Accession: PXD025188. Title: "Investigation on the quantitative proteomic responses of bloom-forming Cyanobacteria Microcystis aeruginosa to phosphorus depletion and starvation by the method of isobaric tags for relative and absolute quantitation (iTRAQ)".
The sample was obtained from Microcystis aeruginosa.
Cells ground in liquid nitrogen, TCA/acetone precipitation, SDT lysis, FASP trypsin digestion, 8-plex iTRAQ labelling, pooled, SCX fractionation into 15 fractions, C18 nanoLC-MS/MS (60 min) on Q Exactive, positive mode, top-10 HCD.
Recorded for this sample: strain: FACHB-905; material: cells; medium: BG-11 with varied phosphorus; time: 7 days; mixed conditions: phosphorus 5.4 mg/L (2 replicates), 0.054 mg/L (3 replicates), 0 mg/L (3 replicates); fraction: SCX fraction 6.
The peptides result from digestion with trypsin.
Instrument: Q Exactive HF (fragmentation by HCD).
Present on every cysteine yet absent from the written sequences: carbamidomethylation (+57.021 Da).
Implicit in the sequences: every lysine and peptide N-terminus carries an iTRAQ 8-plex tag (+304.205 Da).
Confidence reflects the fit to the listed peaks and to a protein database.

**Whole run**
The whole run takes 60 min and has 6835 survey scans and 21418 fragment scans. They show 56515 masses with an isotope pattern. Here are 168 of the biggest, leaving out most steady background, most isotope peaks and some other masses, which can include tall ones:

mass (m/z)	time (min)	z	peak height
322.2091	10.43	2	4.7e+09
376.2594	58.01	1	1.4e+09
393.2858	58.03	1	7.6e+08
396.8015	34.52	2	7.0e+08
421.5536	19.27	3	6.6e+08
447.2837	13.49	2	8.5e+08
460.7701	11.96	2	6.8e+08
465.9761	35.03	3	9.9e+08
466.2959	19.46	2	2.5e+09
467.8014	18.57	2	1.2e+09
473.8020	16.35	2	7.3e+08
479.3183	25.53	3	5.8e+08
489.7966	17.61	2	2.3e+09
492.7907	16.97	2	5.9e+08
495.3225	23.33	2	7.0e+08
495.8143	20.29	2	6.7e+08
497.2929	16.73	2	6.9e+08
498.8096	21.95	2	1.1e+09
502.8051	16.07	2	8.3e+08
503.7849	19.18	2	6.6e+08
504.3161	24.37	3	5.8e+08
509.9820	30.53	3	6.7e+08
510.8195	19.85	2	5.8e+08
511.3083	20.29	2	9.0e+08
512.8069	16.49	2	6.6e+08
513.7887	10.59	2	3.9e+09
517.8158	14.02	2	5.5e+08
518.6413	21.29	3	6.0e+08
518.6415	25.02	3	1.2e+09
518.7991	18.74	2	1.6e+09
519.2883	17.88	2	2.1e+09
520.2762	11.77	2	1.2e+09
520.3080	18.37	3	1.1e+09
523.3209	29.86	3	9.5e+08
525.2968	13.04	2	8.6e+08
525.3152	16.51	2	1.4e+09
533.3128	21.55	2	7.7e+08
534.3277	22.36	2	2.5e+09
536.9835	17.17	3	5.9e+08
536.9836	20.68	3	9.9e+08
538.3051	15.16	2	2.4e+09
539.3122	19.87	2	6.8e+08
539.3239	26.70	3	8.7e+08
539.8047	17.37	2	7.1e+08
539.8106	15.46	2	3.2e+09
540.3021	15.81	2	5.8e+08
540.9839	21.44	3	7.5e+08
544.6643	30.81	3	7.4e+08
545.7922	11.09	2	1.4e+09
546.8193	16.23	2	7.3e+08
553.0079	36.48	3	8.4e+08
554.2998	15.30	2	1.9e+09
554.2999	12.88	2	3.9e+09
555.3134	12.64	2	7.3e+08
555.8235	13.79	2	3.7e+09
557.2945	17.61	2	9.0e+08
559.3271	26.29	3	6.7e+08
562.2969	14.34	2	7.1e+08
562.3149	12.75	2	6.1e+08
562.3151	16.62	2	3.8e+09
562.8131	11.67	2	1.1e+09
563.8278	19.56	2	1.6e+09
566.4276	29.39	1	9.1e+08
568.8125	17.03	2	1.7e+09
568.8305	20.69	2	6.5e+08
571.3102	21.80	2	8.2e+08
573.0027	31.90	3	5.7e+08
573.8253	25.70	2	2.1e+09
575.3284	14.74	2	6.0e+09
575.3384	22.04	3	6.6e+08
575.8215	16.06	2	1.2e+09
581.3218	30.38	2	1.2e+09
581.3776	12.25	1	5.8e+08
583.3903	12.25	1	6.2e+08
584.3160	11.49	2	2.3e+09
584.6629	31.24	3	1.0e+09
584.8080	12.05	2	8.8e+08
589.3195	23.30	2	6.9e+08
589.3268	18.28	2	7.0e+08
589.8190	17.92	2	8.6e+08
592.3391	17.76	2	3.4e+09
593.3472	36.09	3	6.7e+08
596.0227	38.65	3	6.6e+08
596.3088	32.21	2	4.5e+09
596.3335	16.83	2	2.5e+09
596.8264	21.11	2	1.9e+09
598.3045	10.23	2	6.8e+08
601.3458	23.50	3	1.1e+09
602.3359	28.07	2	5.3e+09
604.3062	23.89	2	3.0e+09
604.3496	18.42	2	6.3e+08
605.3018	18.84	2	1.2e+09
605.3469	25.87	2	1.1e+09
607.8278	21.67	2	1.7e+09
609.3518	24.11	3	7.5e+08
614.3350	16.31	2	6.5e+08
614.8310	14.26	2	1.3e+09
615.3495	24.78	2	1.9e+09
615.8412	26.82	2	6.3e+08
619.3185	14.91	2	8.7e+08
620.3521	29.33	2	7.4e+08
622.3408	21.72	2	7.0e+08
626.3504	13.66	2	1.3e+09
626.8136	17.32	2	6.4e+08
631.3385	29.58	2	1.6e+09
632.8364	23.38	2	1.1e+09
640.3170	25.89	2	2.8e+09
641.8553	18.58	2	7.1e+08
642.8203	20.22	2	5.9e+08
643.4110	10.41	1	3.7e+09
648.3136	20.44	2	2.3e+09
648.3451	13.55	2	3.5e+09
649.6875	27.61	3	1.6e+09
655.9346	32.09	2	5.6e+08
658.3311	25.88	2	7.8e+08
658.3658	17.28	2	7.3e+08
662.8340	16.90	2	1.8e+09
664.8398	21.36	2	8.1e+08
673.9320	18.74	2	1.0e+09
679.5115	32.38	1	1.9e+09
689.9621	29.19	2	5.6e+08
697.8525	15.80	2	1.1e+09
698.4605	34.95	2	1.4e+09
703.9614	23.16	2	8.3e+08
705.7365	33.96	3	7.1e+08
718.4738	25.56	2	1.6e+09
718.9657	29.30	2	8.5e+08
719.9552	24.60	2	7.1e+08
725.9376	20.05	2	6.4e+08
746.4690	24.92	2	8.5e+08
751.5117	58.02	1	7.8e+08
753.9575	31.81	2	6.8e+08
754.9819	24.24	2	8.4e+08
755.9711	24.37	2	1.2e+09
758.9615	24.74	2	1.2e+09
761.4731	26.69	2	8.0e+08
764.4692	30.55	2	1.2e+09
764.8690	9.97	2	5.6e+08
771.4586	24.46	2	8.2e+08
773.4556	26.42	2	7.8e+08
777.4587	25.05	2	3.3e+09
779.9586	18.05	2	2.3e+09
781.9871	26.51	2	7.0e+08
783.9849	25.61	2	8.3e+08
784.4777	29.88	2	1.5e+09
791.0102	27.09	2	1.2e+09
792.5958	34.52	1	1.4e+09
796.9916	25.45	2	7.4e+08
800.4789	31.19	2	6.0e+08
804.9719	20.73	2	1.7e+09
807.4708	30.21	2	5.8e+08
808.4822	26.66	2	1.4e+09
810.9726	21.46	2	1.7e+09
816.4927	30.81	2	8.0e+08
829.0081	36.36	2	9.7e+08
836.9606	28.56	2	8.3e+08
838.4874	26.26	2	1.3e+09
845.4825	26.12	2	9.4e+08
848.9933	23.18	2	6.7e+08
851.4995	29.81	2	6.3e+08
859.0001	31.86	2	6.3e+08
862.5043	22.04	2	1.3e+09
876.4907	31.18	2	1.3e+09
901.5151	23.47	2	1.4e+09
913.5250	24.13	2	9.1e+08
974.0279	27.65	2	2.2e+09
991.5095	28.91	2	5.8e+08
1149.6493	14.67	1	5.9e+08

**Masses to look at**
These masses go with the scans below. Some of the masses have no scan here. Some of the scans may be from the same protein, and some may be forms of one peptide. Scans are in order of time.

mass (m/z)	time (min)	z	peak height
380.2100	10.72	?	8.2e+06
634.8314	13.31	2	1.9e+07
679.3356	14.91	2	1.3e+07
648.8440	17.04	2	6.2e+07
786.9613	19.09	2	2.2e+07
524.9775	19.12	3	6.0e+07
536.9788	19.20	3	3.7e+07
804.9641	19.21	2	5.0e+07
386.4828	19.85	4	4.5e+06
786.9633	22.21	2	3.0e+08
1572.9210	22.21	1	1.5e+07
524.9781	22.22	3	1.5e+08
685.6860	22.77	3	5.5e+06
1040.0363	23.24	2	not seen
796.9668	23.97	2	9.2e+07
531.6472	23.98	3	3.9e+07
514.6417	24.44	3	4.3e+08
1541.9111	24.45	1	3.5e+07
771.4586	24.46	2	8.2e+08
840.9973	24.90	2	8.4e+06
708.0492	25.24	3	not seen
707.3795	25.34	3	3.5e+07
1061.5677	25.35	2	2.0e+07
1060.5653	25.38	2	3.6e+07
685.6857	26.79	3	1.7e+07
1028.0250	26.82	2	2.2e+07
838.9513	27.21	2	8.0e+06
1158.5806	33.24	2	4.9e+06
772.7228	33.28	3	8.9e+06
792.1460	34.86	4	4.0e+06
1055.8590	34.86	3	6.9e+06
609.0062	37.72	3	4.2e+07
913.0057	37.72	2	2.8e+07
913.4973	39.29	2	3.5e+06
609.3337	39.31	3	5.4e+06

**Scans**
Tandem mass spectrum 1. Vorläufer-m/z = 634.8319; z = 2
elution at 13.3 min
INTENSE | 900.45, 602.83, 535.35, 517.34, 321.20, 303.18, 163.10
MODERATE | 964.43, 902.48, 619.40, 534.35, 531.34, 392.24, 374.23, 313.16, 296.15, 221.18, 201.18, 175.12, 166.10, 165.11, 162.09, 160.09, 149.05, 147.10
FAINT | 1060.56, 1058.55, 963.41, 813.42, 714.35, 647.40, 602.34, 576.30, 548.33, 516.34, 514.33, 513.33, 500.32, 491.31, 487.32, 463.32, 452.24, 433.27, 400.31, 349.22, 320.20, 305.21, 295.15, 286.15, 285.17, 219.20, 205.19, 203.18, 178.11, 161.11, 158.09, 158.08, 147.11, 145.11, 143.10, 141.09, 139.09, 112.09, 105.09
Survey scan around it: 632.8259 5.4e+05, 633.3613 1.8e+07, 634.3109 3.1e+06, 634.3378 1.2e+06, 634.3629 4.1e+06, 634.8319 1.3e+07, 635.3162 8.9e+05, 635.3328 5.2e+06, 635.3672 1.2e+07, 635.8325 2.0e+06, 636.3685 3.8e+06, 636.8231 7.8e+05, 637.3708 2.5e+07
Sequence: SVGVM[Oxidation]GDQR - 99%
Protein: GMP synthase [glutamine-hydrolyzing] (guaA, B0JW58)
Peak annotations:
- imm(R-NH3), 112.09
- y1-NH3, 158.09
- y1, 175.12
- y2-H2O, 285.17
- y2-NH3, 286.15
- y2, 303.18
- cleaved tag, 305.21
- b1, 392.24
- a2, 463.32
- b2, 491.31
- b3, 548.33
- parent-CH4SO++, 602.83
- a4, 619.40
- b4, 647.40
- y7-CH4SO, 714.35
- y8-CH4SO, 813.42
- b7-CH4SO, 902.48

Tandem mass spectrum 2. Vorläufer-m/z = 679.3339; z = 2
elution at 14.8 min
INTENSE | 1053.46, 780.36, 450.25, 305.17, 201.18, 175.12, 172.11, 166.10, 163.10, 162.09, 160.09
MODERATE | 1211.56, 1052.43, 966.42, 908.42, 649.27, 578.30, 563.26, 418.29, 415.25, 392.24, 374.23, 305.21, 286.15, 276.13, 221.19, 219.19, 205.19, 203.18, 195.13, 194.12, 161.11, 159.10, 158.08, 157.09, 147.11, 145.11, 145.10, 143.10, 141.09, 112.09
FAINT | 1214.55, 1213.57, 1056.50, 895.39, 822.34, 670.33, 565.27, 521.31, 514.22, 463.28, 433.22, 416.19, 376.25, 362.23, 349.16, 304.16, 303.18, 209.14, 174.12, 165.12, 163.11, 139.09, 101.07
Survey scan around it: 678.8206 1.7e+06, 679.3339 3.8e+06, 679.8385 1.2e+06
Sequence: SADSQDFQR - 99%
Protein: Photosystem II extrinsic protein O (psbO, B0JTE4)
Peak annotations:
- imm(Q), 101.07
- imm(R-NH3), 112.09
- y1, 175.12
- y2-NH3, 286.15
- y2, 303.18
- b1, 392.24
- y3-NH3, 433.22
- y3, 450.25
- b2, 463.28
- y4, 565.27
- b3, 578.30
- parent-H2O++, 670.33
- y6, 780.36
- y7, 895.39
- b6, 908.42
- y8, 966.42

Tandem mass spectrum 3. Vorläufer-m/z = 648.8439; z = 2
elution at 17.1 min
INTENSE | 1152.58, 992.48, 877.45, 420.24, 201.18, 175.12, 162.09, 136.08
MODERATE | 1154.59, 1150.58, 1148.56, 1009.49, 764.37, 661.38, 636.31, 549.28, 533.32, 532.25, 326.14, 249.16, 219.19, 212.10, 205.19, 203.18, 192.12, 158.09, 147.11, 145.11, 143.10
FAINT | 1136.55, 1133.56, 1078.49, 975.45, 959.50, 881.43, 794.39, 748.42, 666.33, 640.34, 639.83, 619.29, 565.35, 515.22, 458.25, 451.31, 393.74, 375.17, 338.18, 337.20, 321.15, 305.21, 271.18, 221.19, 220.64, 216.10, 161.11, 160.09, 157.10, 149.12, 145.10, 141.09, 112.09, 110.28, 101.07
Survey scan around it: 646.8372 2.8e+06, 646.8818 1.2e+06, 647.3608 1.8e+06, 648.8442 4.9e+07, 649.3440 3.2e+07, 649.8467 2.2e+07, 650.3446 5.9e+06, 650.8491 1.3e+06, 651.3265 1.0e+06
Sequence: DIQSPNYR - 99%
Protein: CO2-hydration protein (cupA, B0JV04)
Peak annotations:
- imm(Q), 101.07
- imm(R-NH3), 112.09
- imm(Y), 136.08
- y1-NH3, 158.09
- y1, 175.12
- int. PN, 212.10
- int. QS, 216.10
- cleaved tag, 305.21
- y2-NH3, 321.15
- y2, 338.18
- int. PNY, 375.17
- b1, 420.24
- y4-NH3, 532.25
- b2, 533.32
- y4, 549.28
- y5-NH3, 619.29
- y5, 636.31
- parent-H2O++, 639.83
- parent-NH3++, 640.34
- b3, 661.38
- b4, 748.42
- y6, 764.37
- y7, 877.45
- b6, 959.50

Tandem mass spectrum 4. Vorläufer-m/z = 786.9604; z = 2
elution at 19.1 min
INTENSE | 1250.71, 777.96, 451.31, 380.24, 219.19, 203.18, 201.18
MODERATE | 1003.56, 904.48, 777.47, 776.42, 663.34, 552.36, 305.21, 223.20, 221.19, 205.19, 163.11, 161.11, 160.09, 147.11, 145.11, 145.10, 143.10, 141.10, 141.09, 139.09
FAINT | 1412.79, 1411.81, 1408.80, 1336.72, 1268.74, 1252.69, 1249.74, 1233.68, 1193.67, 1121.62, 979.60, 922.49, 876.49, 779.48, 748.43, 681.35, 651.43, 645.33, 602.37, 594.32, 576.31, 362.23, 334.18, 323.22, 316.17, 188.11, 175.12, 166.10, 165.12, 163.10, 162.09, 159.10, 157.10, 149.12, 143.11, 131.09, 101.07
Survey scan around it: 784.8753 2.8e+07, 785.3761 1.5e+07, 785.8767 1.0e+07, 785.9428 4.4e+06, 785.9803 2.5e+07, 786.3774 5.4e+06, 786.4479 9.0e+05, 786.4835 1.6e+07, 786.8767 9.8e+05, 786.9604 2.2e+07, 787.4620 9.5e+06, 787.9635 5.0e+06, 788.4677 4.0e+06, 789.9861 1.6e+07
Sequence: GTMSLQVTK - 99%
Protein: Photosystem II extrinsic protein O (psbO, B0JTE4)
Peak annotations:
- imm(Q), 101.07
- cleaved tag, 305.21
- b1, 362.23
- y1, 451.31
- y2, 552.36
- b3-H2O, 576.31
- b3, 594.32
- y3, 651.43
- b4-H2O, 663.34
- b4, 681.35
- b5-H2O, 776.42
- parent-H2O++, 777.96
- y4, 779.48
- b6-H2O, 904.48
- b6, 922.49
- y6, 979.60
- b7-H2O, 1003.56
- y8-H2O, 1193.67

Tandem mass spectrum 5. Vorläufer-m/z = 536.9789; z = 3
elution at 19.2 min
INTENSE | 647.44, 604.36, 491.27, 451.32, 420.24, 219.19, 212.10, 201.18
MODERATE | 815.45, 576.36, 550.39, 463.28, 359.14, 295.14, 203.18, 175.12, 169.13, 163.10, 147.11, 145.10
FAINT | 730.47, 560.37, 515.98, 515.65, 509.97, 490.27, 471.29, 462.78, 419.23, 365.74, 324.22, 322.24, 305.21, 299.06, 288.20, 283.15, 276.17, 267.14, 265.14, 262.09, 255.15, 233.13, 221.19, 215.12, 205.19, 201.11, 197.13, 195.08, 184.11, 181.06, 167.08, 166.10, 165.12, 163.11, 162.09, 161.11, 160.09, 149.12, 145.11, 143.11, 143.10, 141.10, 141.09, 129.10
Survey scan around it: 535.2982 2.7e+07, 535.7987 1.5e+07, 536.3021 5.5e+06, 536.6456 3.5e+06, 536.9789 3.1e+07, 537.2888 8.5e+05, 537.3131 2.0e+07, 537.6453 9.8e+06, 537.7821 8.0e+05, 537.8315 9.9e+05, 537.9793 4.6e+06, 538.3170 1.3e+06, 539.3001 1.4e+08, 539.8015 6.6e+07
Sequence: DAIPNM[Oxidation]PVK - 99%
Protein: Large ribosomal subunit protein uL14 (rplN, B0JHZ3)
Peak annotations:
- int. PV-CO, 169.13
- int. PN-CO, 184.11
- int. PV, 197.13
- int. PN, 212.10
- int. NM[Oxidation], 262.09
- cleaved tag, 305.21
- y3++, 324.22
- int. PNM[Oxidation], 359.14
- b1, 420.24
- y1, 451.32
- a2, 463.28
- b2, 491.27
- parent-CH4SO+++, 515.65
- parent-CH4SO+++ M+1, 515.98
- y2, 550.39
- a3, 576.36
- b3, 604.36
- y3, 647.44
- y4-CH4SO, 730.47
- b5, 815.45

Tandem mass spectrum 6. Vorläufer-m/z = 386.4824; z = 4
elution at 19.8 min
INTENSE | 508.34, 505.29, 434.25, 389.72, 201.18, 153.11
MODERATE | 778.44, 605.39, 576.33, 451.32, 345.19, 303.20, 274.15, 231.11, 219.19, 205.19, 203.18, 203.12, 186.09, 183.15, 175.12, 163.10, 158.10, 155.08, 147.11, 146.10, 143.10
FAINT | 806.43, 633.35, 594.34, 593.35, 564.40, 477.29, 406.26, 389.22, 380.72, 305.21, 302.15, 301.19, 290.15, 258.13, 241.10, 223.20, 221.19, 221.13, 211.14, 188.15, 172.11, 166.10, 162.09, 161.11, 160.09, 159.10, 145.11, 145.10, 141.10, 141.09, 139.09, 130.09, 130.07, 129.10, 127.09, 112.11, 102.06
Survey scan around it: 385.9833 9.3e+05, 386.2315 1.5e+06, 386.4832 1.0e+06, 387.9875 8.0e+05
Sequence: EAATFIPGK picked at isotope +1 - 99%
Protein: Photosystem II extrinsic protein O (psbO, B0JTE4)
Peak annotations:
- imm(E), 102.06
- y3++, 303.20
- cleaved tag, 305.21
- a1, 406.26
- b1, 434.25
- y1, 451.32
- a2, 477.29
- b2, 505.29
- y2, 508.34
- b3, 576.33
- y3, 605.39
- b5-H2O, 806.43

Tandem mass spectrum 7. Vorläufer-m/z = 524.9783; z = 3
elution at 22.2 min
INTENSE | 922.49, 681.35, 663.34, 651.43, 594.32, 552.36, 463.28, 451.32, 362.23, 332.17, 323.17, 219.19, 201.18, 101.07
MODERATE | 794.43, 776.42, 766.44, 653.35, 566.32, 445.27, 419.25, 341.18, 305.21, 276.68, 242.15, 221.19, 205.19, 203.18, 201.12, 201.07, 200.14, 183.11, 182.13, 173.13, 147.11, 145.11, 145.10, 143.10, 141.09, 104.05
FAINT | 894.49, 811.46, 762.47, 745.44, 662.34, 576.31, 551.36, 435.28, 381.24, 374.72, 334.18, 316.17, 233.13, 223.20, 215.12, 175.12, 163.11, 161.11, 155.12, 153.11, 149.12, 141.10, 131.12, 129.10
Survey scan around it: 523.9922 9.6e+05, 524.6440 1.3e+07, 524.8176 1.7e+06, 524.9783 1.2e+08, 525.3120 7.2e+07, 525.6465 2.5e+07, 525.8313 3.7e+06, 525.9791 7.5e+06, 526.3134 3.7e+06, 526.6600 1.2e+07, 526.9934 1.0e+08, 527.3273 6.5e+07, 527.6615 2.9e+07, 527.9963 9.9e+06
The same neutral mass as scan 4, at another charge, but 3 min later. The peaks in common include scan 4's b1, b3, b4, b6, y1, y2 and y3.
Sequence: GTMSLQVTK - 99%
Protein: Photosystem II extrinsic protein O (psbO, B0JTE4)
Peak annotations:
- imm(Q), 101.07
- imm(M), 104.05
- int. SL-CO, 173.13
- int. SL-H2O, 183.11
- int. SL, 201.12
- int. LQ, 242.15
- y2++, 276.68
- cleaved tag, 305.21
- b1, 362.23
- y4-H2O++, 381.24
- a2, 435.28
- b2-H2O, 445.27
- y1, 451.32
- b2, 463.28
- y2, 552.36
- a3, 566.32
- b3-H2O, 576.31
- b3, 594.32
- y3, 651.43
- a4, 653.35
- b4-H2O, 663.34
- b4, 681.35
- y4-NH3, 762.47
- a5, 766.44
- b5-H2O, 776.42
- b5, 794.43
- a6, 894.49
- b6, 922.49

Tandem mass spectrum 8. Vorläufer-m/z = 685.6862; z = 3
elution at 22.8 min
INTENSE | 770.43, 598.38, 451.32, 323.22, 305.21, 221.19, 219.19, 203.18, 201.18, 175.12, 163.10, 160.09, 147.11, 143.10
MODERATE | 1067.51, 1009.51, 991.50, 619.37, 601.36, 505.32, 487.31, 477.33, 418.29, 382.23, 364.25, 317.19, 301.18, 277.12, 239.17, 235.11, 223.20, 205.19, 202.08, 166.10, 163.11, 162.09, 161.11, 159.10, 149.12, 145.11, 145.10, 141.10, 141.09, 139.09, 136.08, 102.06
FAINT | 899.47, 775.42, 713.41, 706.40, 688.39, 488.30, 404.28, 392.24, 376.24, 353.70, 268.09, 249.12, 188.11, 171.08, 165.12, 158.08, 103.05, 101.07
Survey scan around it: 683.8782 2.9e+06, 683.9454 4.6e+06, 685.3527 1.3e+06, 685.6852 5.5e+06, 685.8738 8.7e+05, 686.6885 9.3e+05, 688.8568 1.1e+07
Sequence: SINSSTDFEGDFK - 99%
Protein: Photosystem II extrinsic protein O (psbO, B0JTE4)
Peak annotations:
- imm(E), 102.06
- cleaved tag, 305.21
- a1, 364.25
- b1, 392.24
- y1, 451.32
- a2, 477.33
- b2-H2O, 487.31
- b2, 505.32
- y2, 598.38
- b3-H2O, 601.36
- b3, 619.37
- b4-H2O, 688.39
- b4, 706.40
- y3, 713.41
- y4, 770.43
- b5-H2O, 775.42
- y5, 899.47
- b7-H2O, 991.50
- b7, 1009.51

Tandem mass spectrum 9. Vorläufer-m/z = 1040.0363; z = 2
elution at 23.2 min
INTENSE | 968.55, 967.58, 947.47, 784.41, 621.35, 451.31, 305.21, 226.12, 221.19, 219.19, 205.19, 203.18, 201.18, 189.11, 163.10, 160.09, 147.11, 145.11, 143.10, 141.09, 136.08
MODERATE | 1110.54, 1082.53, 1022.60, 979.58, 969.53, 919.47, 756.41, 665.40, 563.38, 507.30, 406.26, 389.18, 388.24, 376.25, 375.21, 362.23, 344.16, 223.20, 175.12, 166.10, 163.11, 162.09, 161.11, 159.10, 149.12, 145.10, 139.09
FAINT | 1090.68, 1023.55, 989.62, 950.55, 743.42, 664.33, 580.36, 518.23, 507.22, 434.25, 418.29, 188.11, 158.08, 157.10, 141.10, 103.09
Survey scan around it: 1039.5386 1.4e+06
Sequence: TTNYYYPQYEK picked at isotope +1 - 98%
Protein: dTDP-4-dehydrorhamnose 3,5-epimerase (rfbC, B0JFP5)
Peak annotations:
- imm(Y), 136.08
- cleaved tag, 305.21
- int. YPQ, 389.18
- b1, 406.26
- y1, 451.31
- b2, 507.30
- y2, 580.36
- b3, 621.35
- y3, 743.42
- a4, 756.41
- b4, 784.41
- a5, 919.47
- b5, 947.47
- y5, 968.55
- b6, 1110.54

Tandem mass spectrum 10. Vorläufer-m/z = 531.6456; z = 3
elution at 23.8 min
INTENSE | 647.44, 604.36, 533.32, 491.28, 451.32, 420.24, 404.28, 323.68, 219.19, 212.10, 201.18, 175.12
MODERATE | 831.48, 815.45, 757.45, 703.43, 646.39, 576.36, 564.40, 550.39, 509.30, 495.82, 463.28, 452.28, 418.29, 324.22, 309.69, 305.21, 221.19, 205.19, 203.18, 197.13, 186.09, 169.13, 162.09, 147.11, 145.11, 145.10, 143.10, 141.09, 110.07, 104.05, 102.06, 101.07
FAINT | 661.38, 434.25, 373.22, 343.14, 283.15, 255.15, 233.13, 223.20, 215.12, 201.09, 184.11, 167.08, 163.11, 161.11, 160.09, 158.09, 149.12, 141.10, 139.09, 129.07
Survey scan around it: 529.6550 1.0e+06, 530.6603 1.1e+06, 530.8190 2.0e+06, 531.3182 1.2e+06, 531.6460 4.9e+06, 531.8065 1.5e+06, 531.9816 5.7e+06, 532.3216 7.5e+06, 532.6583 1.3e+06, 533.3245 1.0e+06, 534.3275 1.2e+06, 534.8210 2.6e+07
Against scan 5, the neutral mass is about 16.00 Da lighter. The peaks in common include scan 5's b1, b2, b3, b5, y1, y2, y3 and y3++.
Sequence: DAIPNMPVK - 99%
Protein: Large ribosomal subunit protein uL14 (rplN, B0JHZ3)
Peak annotations:
- imm(M), 104.05
- cleaved tag, 305.21
- y3++, 324.22
- int. PNM, 343.14
- b1, 420.24
- y1, 451.32
- a2, 463.28
- b2, 491.28
- y2, 550.39
- a3, 576.36
- b3, 604.36
- y3, 647.44
- b5, 815.45

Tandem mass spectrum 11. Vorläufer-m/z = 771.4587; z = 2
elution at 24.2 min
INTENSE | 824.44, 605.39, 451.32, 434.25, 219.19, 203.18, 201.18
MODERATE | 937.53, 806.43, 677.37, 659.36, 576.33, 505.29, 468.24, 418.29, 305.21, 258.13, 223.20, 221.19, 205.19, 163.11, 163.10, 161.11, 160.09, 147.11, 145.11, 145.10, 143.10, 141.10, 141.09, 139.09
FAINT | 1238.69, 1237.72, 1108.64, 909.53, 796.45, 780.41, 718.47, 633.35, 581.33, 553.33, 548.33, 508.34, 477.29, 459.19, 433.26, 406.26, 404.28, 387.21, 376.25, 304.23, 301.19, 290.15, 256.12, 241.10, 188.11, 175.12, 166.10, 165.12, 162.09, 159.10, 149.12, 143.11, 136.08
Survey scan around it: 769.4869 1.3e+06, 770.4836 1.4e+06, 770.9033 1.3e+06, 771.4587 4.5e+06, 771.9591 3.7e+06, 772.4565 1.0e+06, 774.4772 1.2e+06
Sequence: EAATFIPGK - 99%
Protein: Photosystem II extrinsic protein O (psbO, B0JTE4)
Peak annotations:
- cleaved tag, 305.21
- a1, 406.26
- b1, 434.25
- y1, 451.32
- a2, 477.29
- b2, 505.29
- y2, 508.34
- a3, 548.33
- b3, 576.33
- y3, 605.39
- b4-H2O, 659.36
- b4, 677.37
- y4, 718.47
- a5, 796.45
- b5-H2O, 806.43
- b5, 824.44
- a6, 909.53
- b6, 937.53

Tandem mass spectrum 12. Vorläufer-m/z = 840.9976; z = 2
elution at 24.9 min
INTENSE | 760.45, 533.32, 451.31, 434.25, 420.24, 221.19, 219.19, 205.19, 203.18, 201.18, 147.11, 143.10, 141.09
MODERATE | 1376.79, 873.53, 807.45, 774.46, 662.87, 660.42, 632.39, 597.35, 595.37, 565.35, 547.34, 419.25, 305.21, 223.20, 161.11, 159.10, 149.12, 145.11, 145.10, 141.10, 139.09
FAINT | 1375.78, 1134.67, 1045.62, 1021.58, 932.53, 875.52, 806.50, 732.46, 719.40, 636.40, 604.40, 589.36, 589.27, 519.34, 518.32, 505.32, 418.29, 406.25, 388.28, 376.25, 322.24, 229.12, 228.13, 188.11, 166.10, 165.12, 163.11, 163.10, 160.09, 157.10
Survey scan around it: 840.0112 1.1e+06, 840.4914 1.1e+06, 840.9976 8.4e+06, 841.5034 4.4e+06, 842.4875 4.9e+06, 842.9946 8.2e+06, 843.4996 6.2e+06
Sequence: EILNTGLANK - 90%
Protein: Photosystem II extrinsic protein O (psbO, B0JTE4)
Peak annotations:
- cleaved tag, 305.21
- a1, 406.25
- b1, 434.25
- y1, 451.31
- a2, 519.34
- b2, 547.34
- y2, 565.35
- y3, 636.40
- b3, 660.42
- y4-NH3, 732.46
- b4, 774.46
- y5, 806.50
- b6, 932.53
- y7, 1021.58
- b7, 1045.62
- y8, 1134.67

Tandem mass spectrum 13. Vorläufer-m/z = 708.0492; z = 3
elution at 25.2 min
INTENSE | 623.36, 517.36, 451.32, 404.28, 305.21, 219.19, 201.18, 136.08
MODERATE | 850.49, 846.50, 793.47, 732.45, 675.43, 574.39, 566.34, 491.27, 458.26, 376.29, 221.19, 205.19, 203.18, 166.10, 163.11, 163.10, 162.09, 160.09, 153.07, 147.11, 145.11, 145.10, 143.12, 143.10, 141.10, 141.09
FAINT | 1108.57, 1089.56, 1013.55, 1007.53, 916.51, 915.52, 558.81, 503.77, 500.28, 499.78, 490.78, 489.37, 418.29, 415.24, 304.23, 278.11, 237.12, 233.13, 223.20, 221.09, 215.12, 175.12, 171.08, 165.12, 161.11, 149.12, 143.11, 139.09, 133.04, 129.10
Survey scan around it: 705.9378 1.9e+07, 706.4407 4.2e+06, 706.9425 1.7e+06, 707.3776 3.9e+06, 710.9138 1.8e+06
Sequence: VLGTGNCTYGGIGDK picked at isotope +2 - 99%
Protein: Large ribosomal subunit protein uL14 (rplN, B0JHZ3)
Peak annotations:
- imm(C(cam)), 133.04
- imm(Y), 136.08
- int. YG, 221.09
- int. YGG, 278.11
- cleaved tag, 305.21
- a1, 376.29
- b1, 404.28
- y1, 451.32
- a2, 489.37
- b2, 517.36
- y2, 566.34
- b3, 574.39
- y3, 623.36
- b4, 675.43
- b5, 732.45
- y5, 793.47
- b6, 846.50
- y6, 850.49
- y7, 1013.55
- b8-H2O, 1089.56

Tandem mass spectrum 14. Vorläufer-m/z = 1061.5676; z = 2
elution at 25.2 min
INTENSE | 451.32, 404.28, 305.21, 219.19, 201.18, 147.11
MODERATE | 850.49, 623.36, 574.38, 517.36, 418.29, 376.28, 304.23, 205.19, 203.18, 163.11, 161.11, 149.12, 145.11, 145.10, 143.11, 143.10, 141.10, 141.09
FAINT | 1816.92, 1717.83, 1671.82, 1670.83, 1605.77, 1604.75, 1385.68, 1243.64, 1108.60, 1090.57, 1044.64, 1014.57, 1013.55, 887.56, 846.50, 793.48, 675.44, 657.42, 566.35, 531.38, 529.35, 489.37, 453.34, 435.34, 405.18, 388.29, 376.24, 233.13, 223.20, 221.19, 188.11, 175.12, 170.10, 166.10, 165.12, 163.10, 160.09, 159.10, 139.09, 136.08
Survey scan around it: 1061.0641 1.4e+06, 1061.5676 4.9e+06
Sequence: VLGTGNCTYGGIGDK picked at isotope +2 - 85% / VLGTGN[Deamidated]CTYGGIGDK picked at isotope +1 - 10%
Protein: Large ribosomal subunit protein uL14 (rplN, B0JHZ3)
Peak annotations, assuming the first:
- imm(Y), 136.08
- cleaved tag, 305.21
- a1, 376.28
- b1, 404.28
- y1, 451.32
- a2, 489.37
- b2, 517.36
- y2, 566.35
- b3, 574.38
- y3, 623.36
- b4-H2O, 657.42
- b4, 675.44
- b6, 846.50
- y6, 850.49
- y7, 1013.55

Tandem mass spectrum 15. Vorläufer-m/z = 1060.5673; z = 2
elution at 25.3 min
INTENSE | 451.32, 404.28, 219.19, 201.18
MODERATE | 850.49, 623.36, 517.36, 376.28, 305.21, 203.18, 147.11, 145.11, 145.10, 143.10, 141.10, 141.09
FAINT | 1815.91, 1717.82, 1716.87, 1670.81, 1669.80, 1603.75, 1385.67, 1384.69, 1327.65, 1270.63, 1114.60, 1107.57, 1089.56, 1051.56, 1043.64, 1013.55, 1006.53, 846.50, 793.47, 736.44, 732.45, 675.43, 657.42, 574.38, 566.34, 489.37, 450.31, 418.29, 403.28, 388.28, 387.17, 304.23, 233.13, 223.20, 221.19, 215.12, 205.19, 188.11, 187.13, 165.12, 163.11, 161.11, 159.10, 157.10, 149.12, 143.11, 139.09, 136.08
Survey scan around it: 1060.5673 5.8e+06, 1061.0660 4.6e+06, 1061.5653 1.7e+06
Sequence: VLGTGNCTYGGIGDK - 99%
Protein: Large ribosomal subunit protein uL14 (rplN, B0JHZ3)
Peak annotations:
- imm(Y), 136.08
- cleaved tag, 305.21
- a1, 376.28
- b1, 404.28
- y1, 451.32
- a2, 489.37
- b2, 517.36
- y2, 566.34
- b3, 574.38
- y3, 623.36
- b4-H2O, 657.42
- b4, 675.43
- b5, 732.45
- y4, 736.44
- y5, 793.47
- b6, 846.50
- y6, 850.49
- b7, 1006.53
- y7, 1013.55
- parent-H2O++, 1051.56
- b8-H2O, 1089.56
- b8, 1107.57
- y8, 1114.60
- b9, 1270.63
- b10, 1327.65
- b11, 1384.69
- y13, 1603.75
- b14, 1669.80
- b14 M+1, 1670.81
- y14, 1716.87

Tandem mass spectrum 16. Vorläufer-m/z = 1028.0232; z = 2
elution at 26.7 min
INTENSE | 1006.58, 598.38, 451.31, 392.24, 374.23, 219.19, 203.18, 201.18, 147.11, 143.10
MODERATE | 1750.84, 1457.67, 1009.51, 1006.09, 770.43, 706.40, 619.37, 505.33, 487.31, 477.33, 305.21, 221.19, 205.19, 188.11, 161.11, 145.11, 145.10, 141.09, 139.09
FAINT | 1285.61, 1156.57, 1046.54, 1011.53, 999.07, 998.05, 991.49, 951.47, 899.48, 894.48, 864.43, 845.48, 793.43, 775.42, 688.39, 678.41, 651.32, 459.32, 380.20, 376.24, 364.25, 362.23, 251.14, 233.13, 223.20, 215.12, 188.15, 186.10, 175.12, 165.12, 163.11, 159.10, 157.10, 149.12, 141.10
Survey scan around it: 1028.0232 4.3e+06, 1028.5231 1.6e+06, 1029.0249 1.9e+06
The same neutral mass as scan 8, at another charge, but 4 min later. Shared peaks include that scan's b2, b3, b4, b7, y1, y2, y4 and y5.
Sequence: SINSSTDFEGDFK - 99%
Protein: Photosystem II extrinsic protein O (psbO, B0JTE4)
Peak annotations:
- a1, 364.25
- b1, 392.24
- y1, 451.31
- a2, 477.33
- b2-H2O, 487.31
- b2, 505.33
- y2, 598.38
- b3, 619.37
- a4, 678.41
- b4-H2O, 688.39
- b4, 706.40
- y4, 770.43
- b5-H2O, 775.42
- b5, 793.43
- b6, 894.48
- y5, 899.48
- b7-H2O, 991.49
- b7, 1009.51
- y6, 1046.54
- b8, 1156.57
- b9, 1285.61
- b11, 1457.67

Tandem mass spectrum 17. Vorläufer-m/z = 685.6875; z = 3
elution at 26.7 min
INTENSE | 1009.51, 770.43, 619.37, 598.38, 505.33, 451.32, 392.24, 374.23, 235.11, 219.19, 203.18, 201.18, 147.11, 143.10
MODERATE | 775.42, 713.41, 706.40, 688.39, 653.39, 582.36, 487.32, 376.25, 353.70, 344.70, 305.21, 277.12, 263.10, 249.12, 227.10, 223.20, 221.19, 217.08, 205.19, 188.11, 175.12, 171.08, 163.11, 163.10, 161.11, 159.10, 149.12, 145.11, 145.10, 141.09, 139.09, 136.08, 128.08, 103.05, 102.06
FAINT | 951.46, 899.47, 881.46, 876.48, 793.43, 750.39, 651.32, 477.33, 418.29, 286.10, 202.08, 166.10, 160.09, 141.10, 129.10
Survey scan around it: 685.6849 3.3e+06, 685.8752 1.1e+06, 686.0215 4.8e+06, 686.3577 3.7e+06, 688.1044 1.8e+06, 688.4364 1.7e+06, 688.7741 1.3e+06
Same precursor as scan 8, but 4 min later. Shared peaks include that scan's b3, b4, b7, y1, y2, y3, y4 and y5.
Sequence: SINSSTDFEGDFK - 99%
Protein: Photosystem II extrinsic protein O (psbO, B0JTE4)
Peak annotations:
- imm(E), 102.06
- cleaved tag, 305.21
- b1, 392.24
- y1, 451.32
- a2, 477.33
- b2-H2O, 487.32
- b2, 505.33
- y2, 598.38
- b3, 619.37
- b4-H2O, 688.39
- b4, 706.40
- y3, 713.41
- y4, 770.43
- b5-H2O, 775.42
- b5, 793.43
- y5-H2O, 881.46
- y5, 899.47
- b7, 1009.51

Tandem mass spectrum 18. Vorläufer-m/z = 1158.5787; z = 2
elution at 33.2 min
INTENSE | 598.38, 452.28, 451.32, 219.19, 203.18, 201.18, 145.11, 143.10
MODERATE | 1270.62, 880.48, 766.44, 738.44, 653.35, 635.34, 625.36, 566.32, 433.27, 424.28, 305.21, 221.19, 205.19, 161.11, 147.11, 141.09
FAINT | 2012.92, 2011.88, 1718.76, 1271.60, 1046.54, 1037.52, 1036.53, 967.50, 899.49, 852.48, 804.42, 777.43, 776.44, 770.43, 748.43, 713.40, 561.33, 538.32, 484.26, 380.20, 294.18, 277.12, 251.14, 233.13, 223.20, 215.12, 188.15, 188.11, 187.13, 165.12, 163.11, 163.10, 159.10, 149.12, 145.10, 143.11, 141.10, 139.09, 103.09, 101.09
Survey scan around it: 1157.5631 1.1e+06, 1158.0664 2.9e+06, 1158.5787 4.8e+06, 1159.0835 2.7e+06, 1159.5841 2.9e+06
Against scan 17, this peptide measures about 261.10 Da heavier. Shared peaks include that scan's y1, y2, y3 and y4. Moved by the same mass: scan 17's b1 to 653.35 (b3 here), b2 to 766.44 (b4 here), b3 to 880.48 (b5 here), b4 to 967.50 (b6 here), b7 to 1270.62 (b9 here).
Sequence: FNSINSSTDFEGDFK - 99%
Protein: Photosystem II extrinsic protein O (psbO, B0JTE4)
Peak annotations:
- cleaved tag, 305.21
- a1, 424.28
- y1, 451.32
- b1, 452.28
- a2, 538.32
- b2, 566.32
- y2, 598.38
- a3, 625.36
- b3-H2O, 635.34
- b3, 653.35
- y3, 713.40
- a4, 738.44
- b4-H2O, 748.43
- b4, 766.44
- y4, 770.43
- a5, 852.48
- b5, 880.48
- b6, 967.50
- b7-H2O, 1036.53
- b7-NH3, 1037.52
- y6, 1046.54
- b9, 1270.62
- b13, 1718.76

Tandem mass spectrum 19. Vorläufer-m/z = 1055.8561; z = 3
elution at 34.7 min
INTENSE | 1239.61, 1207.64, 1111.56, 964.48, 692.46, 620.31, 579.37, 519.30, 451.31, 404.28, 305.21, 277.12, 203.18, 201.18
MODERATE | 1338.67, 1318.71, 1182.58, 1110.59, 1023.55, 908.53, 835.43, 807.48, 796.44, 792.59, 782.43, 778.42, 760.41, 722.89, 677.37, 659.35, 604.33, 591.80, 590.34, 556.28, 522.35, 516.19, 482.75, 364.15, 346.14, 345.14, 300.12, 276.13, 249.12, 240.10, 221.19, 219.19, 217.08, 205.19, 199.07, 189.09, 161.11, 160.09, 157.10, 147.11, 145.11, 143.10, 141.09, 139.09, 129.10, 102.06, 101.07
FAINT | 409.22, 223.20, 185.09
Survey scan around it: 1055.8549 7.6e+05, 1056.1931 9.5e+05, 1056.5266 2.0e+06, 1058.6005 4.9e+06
Sequence: VDASTGEFAGVFESEQPSDTDLGAK - 99%
Protein: Photosystem II extrinsic protein O (psbO, B0JTE4)
Peak annotations:
- imm(Q), 101.07
- imm(E), 102.06
- int. GV-CO, 129.10
- int. GV, 157.10
- int. PS, 185.09
- int. ST, 189.09
- int. ES-H2O, 199.07
- int. ES, 217.08
- int. EF-CO, 249.12
- int. FAG, 276.13
- int. EF, 277.12
- int. PSD, 300.12
- int. SEQ, 345.14
- int. FES, 364.15
- b1, 404.28
- y1, 451.31
- int. PSDTD, 516.19
- b2, 519.30
- y2, 522.35
- y3, 579.37
- b3, 590.34
- y9++, 604.33
- b4-H2O, 659.35
- b4, 677.37
- y4, 692.46
- b5-H2O, 760.41
- b5, 778.42
- y5, 807.48
- b6, 835.43
- y6, 908.53
- b7, 964.48
- y7, 1023.55
- y8, 1110.59
- b8, 1111.56
- b9, 1182.58
- y9, 1207.64
- b10, 1239.61
- b11, 1338.67

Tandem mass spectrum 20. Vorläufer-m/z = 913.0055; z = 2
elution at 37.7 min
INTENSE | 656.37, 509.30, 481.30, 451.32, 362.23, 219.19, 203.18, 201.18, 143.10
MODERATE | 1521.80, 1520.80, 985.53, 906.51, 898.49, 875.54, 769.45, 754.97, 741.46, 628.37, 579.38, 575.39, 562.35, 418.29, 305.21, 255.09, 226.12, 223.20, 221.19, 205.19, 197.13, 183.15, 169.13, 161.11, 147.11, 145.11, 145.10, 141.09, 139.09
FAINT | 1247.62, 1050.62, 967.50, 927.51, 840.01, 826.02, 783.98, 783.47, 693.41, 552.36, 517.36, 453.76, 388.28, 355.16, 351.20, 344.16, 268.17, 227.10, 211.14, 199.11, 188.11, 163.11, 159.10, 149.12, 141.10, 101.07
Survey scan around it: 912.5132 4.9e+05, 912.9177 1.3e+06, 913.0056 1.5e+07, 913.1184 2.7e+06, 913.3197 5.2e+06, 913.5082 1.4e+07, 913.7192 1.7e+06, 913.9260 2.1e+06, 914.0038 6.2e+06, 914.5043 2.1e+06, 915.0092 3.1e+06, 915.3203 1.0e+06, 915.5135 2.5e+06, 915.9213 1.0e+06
Sequence: GFFLESFNQK - 99%
Protein: dTDP-4-dehydrorhamnose 3,5-epimerase (rfbC, B0JFP5)
Peak annotations:
- imm(Q), 101.07
- cleaved tag, 305.21
- b1, 362.23
- y1, 451.32
- a2, 481.30
- b2, 509.30
- y2-NH3, 562.35
- y2, 579.38
- a3, 628.37
- b3, 656.37
- y3, 693.41
- a4, 741.46
- b4, 769.45
- b5, 898.49
- y5, 927.51
- b6-H2O, 967.50
- b6, 985.53

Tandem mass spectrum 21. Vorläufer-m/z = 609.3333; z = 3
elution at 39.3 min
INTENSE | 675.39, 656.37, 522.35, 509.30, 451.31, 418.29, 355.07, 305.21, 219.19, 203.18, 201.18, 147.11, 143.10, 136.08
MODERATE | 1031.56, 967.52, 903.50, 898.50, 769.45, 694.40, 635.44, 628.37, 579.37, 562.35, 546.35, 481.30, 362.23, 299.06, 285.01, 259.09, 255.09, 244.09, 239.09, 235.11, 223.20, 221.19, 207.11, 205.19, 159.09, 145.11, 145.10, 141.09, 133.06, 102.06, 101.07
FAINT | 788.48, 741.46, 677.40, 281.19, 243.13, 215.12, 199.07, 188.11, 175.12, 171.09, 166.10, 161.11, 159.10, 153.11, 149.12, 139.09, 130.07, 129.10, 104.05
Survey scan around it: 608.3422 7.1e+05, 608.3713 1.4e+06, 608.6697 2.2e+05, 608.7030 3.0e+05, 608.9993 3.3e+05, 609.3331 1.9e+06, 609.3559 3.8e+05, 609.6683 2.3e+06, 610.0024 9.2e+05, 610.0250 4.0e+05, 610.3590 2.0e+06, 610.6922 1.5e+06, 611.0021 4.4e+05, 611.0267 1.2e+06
Against scan 20, the neutral mass is about 0.98 Da heavier. Shared peaks include scan 20's b1, b2, b3, b4, b5, y1 and y2. Shifted by that mass: scan 20's y3 to 694.40.
Sequence: GFFLESFN[Deamidated]QK - 98%
Protein: dTDP-4-dehydrorhamnose 3,5-epimerase (rfbC, B0JFP5)
Peak annotations:
- imm(Q), 101.07
- imm(E), 102.06
- cleaved tag, 305.21
- b1, 362.23
- y1, 451.31
- a2, 481.30
- b2, 509.30
- y2-NH3, 562.35
- y2, 579.37
- a3, 628.37
- b3, 656.37
- y3, 694.40
- a4, 741.46
- b4, 769.45
- b5, 898.50
- b6-H2O, 967.52

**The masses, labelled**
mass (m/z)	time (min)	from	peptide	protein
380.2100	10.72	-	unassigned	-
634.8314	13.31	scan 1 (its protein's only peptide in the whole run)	SVGVM[Oxidation]GDQR	guaA (rests on one peptide)
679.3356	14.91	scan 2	SADSQDFQR	psbO
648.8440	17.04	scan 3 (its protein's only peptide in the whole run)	DIQSPNYR	cupA (rests on one peptide)
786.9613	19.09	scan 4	GTMSLQVTK	psbO
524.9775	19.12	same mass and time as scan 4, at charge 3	GTMSLQVTK	psbO
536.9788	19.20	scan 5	DAIPNM[Oxidation]PVK	rplN
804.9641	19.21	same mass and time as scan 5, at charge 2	DAIPNM[Oxidation]PVK	rplN
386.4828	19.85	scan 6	EAATFIPGK picked at isotope +1	psbO
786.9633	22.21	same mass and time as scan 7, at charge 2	GTMSLQVTK	psbO
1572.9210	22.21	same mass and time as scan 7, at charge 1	GTMSLQVTK	psbO
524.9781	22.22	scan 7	GTMSLQVTK	psbO
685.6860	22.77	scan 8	SINSSTDFEGDFK	psbO
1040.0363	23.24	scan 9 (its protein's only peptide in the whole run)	TTNYYYPQYEK picked at isotope +1	rfbC (rests on one peptide)
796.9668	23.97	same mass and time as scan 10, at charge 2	DAIPNMPVK	rplN
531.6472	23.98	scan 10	DAIPNMPVK	rplN
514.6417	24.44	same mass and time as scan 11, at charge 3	EAATFIPGK	psbO
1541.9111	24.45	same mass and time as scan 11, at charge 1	EAATFIPGK	psbO
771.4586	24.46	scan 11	EAATFIPGK	psbO
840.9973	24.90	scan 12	EILNTGLANK	psbO
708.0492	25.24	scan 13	VLGTGNCTYGGIGDK picked at isotope +2	rplN
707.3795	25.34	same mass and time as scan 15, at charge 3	VLGTGNCTYGGIGDK	rplN
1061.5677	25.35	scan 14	VLGTGNCTYGGIGDK picked at isotope +2	rplN
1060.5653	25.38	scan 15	VLGTGNCTYGGIGDK	rplN
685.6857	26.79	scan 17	SINSSTDFEGDFK	psbO
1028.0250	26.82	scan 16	SINSSTDFEGDFK	psbO
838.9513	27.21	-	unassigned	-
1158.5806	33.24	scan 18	FNSINSSTDFEGDFK	psbO
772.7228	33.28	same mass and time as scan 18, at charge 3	FNSINSSTDFEGDFK	psbO
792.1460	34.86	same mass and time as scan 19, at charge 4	VDASTGEFAGVFESEQPSDTDLGAK	psbO
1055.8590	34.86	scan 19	VDASTGEFAGVFESEQPSDTDLGAK	psbO
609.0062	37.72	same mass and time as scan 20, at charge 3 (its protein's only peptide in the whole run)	GFFLESFNQK	rfbC (rests on one peptide)
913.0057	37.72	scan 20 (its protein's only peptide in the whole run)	GFFLESFNQK	rfbC (rests on one peptide)
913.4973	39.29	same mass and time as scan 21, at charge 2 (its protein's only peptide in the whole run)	GFFLESFN[Deamidated]QK	rfbC (rests on one peptide)
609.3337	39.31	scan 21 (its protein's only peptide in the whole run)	GFFLESFN[Deamidated]QK	rfbC (rests on one peptide)

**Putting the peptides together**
- Scans 2, 4, 6, 7, 8, 11, 12, 16, 17, 18 and 19: 7 peptides of Photosystem II extrinsic protein O (psbO, B0JTE4). These scans cover residues 38-47, 90-98, 162-176, 206-214 and 225-258 of its 277 residues.
- Scans 5, 10, 13, 14 and 15: 2 peptides of Large ribosomal subunit protein uL14 (rplN, B0JHZ3). These scans cover residues 24-38 and 45-53 of its 122 residues.
- Scans 9, 20 and 21: 2 peptides of dTDP-4-dehydrorhamnose 3,5-epimerase (rfbC, B0JFP5). These scans cover residues 24-33 and 133-143 of its 181 residues.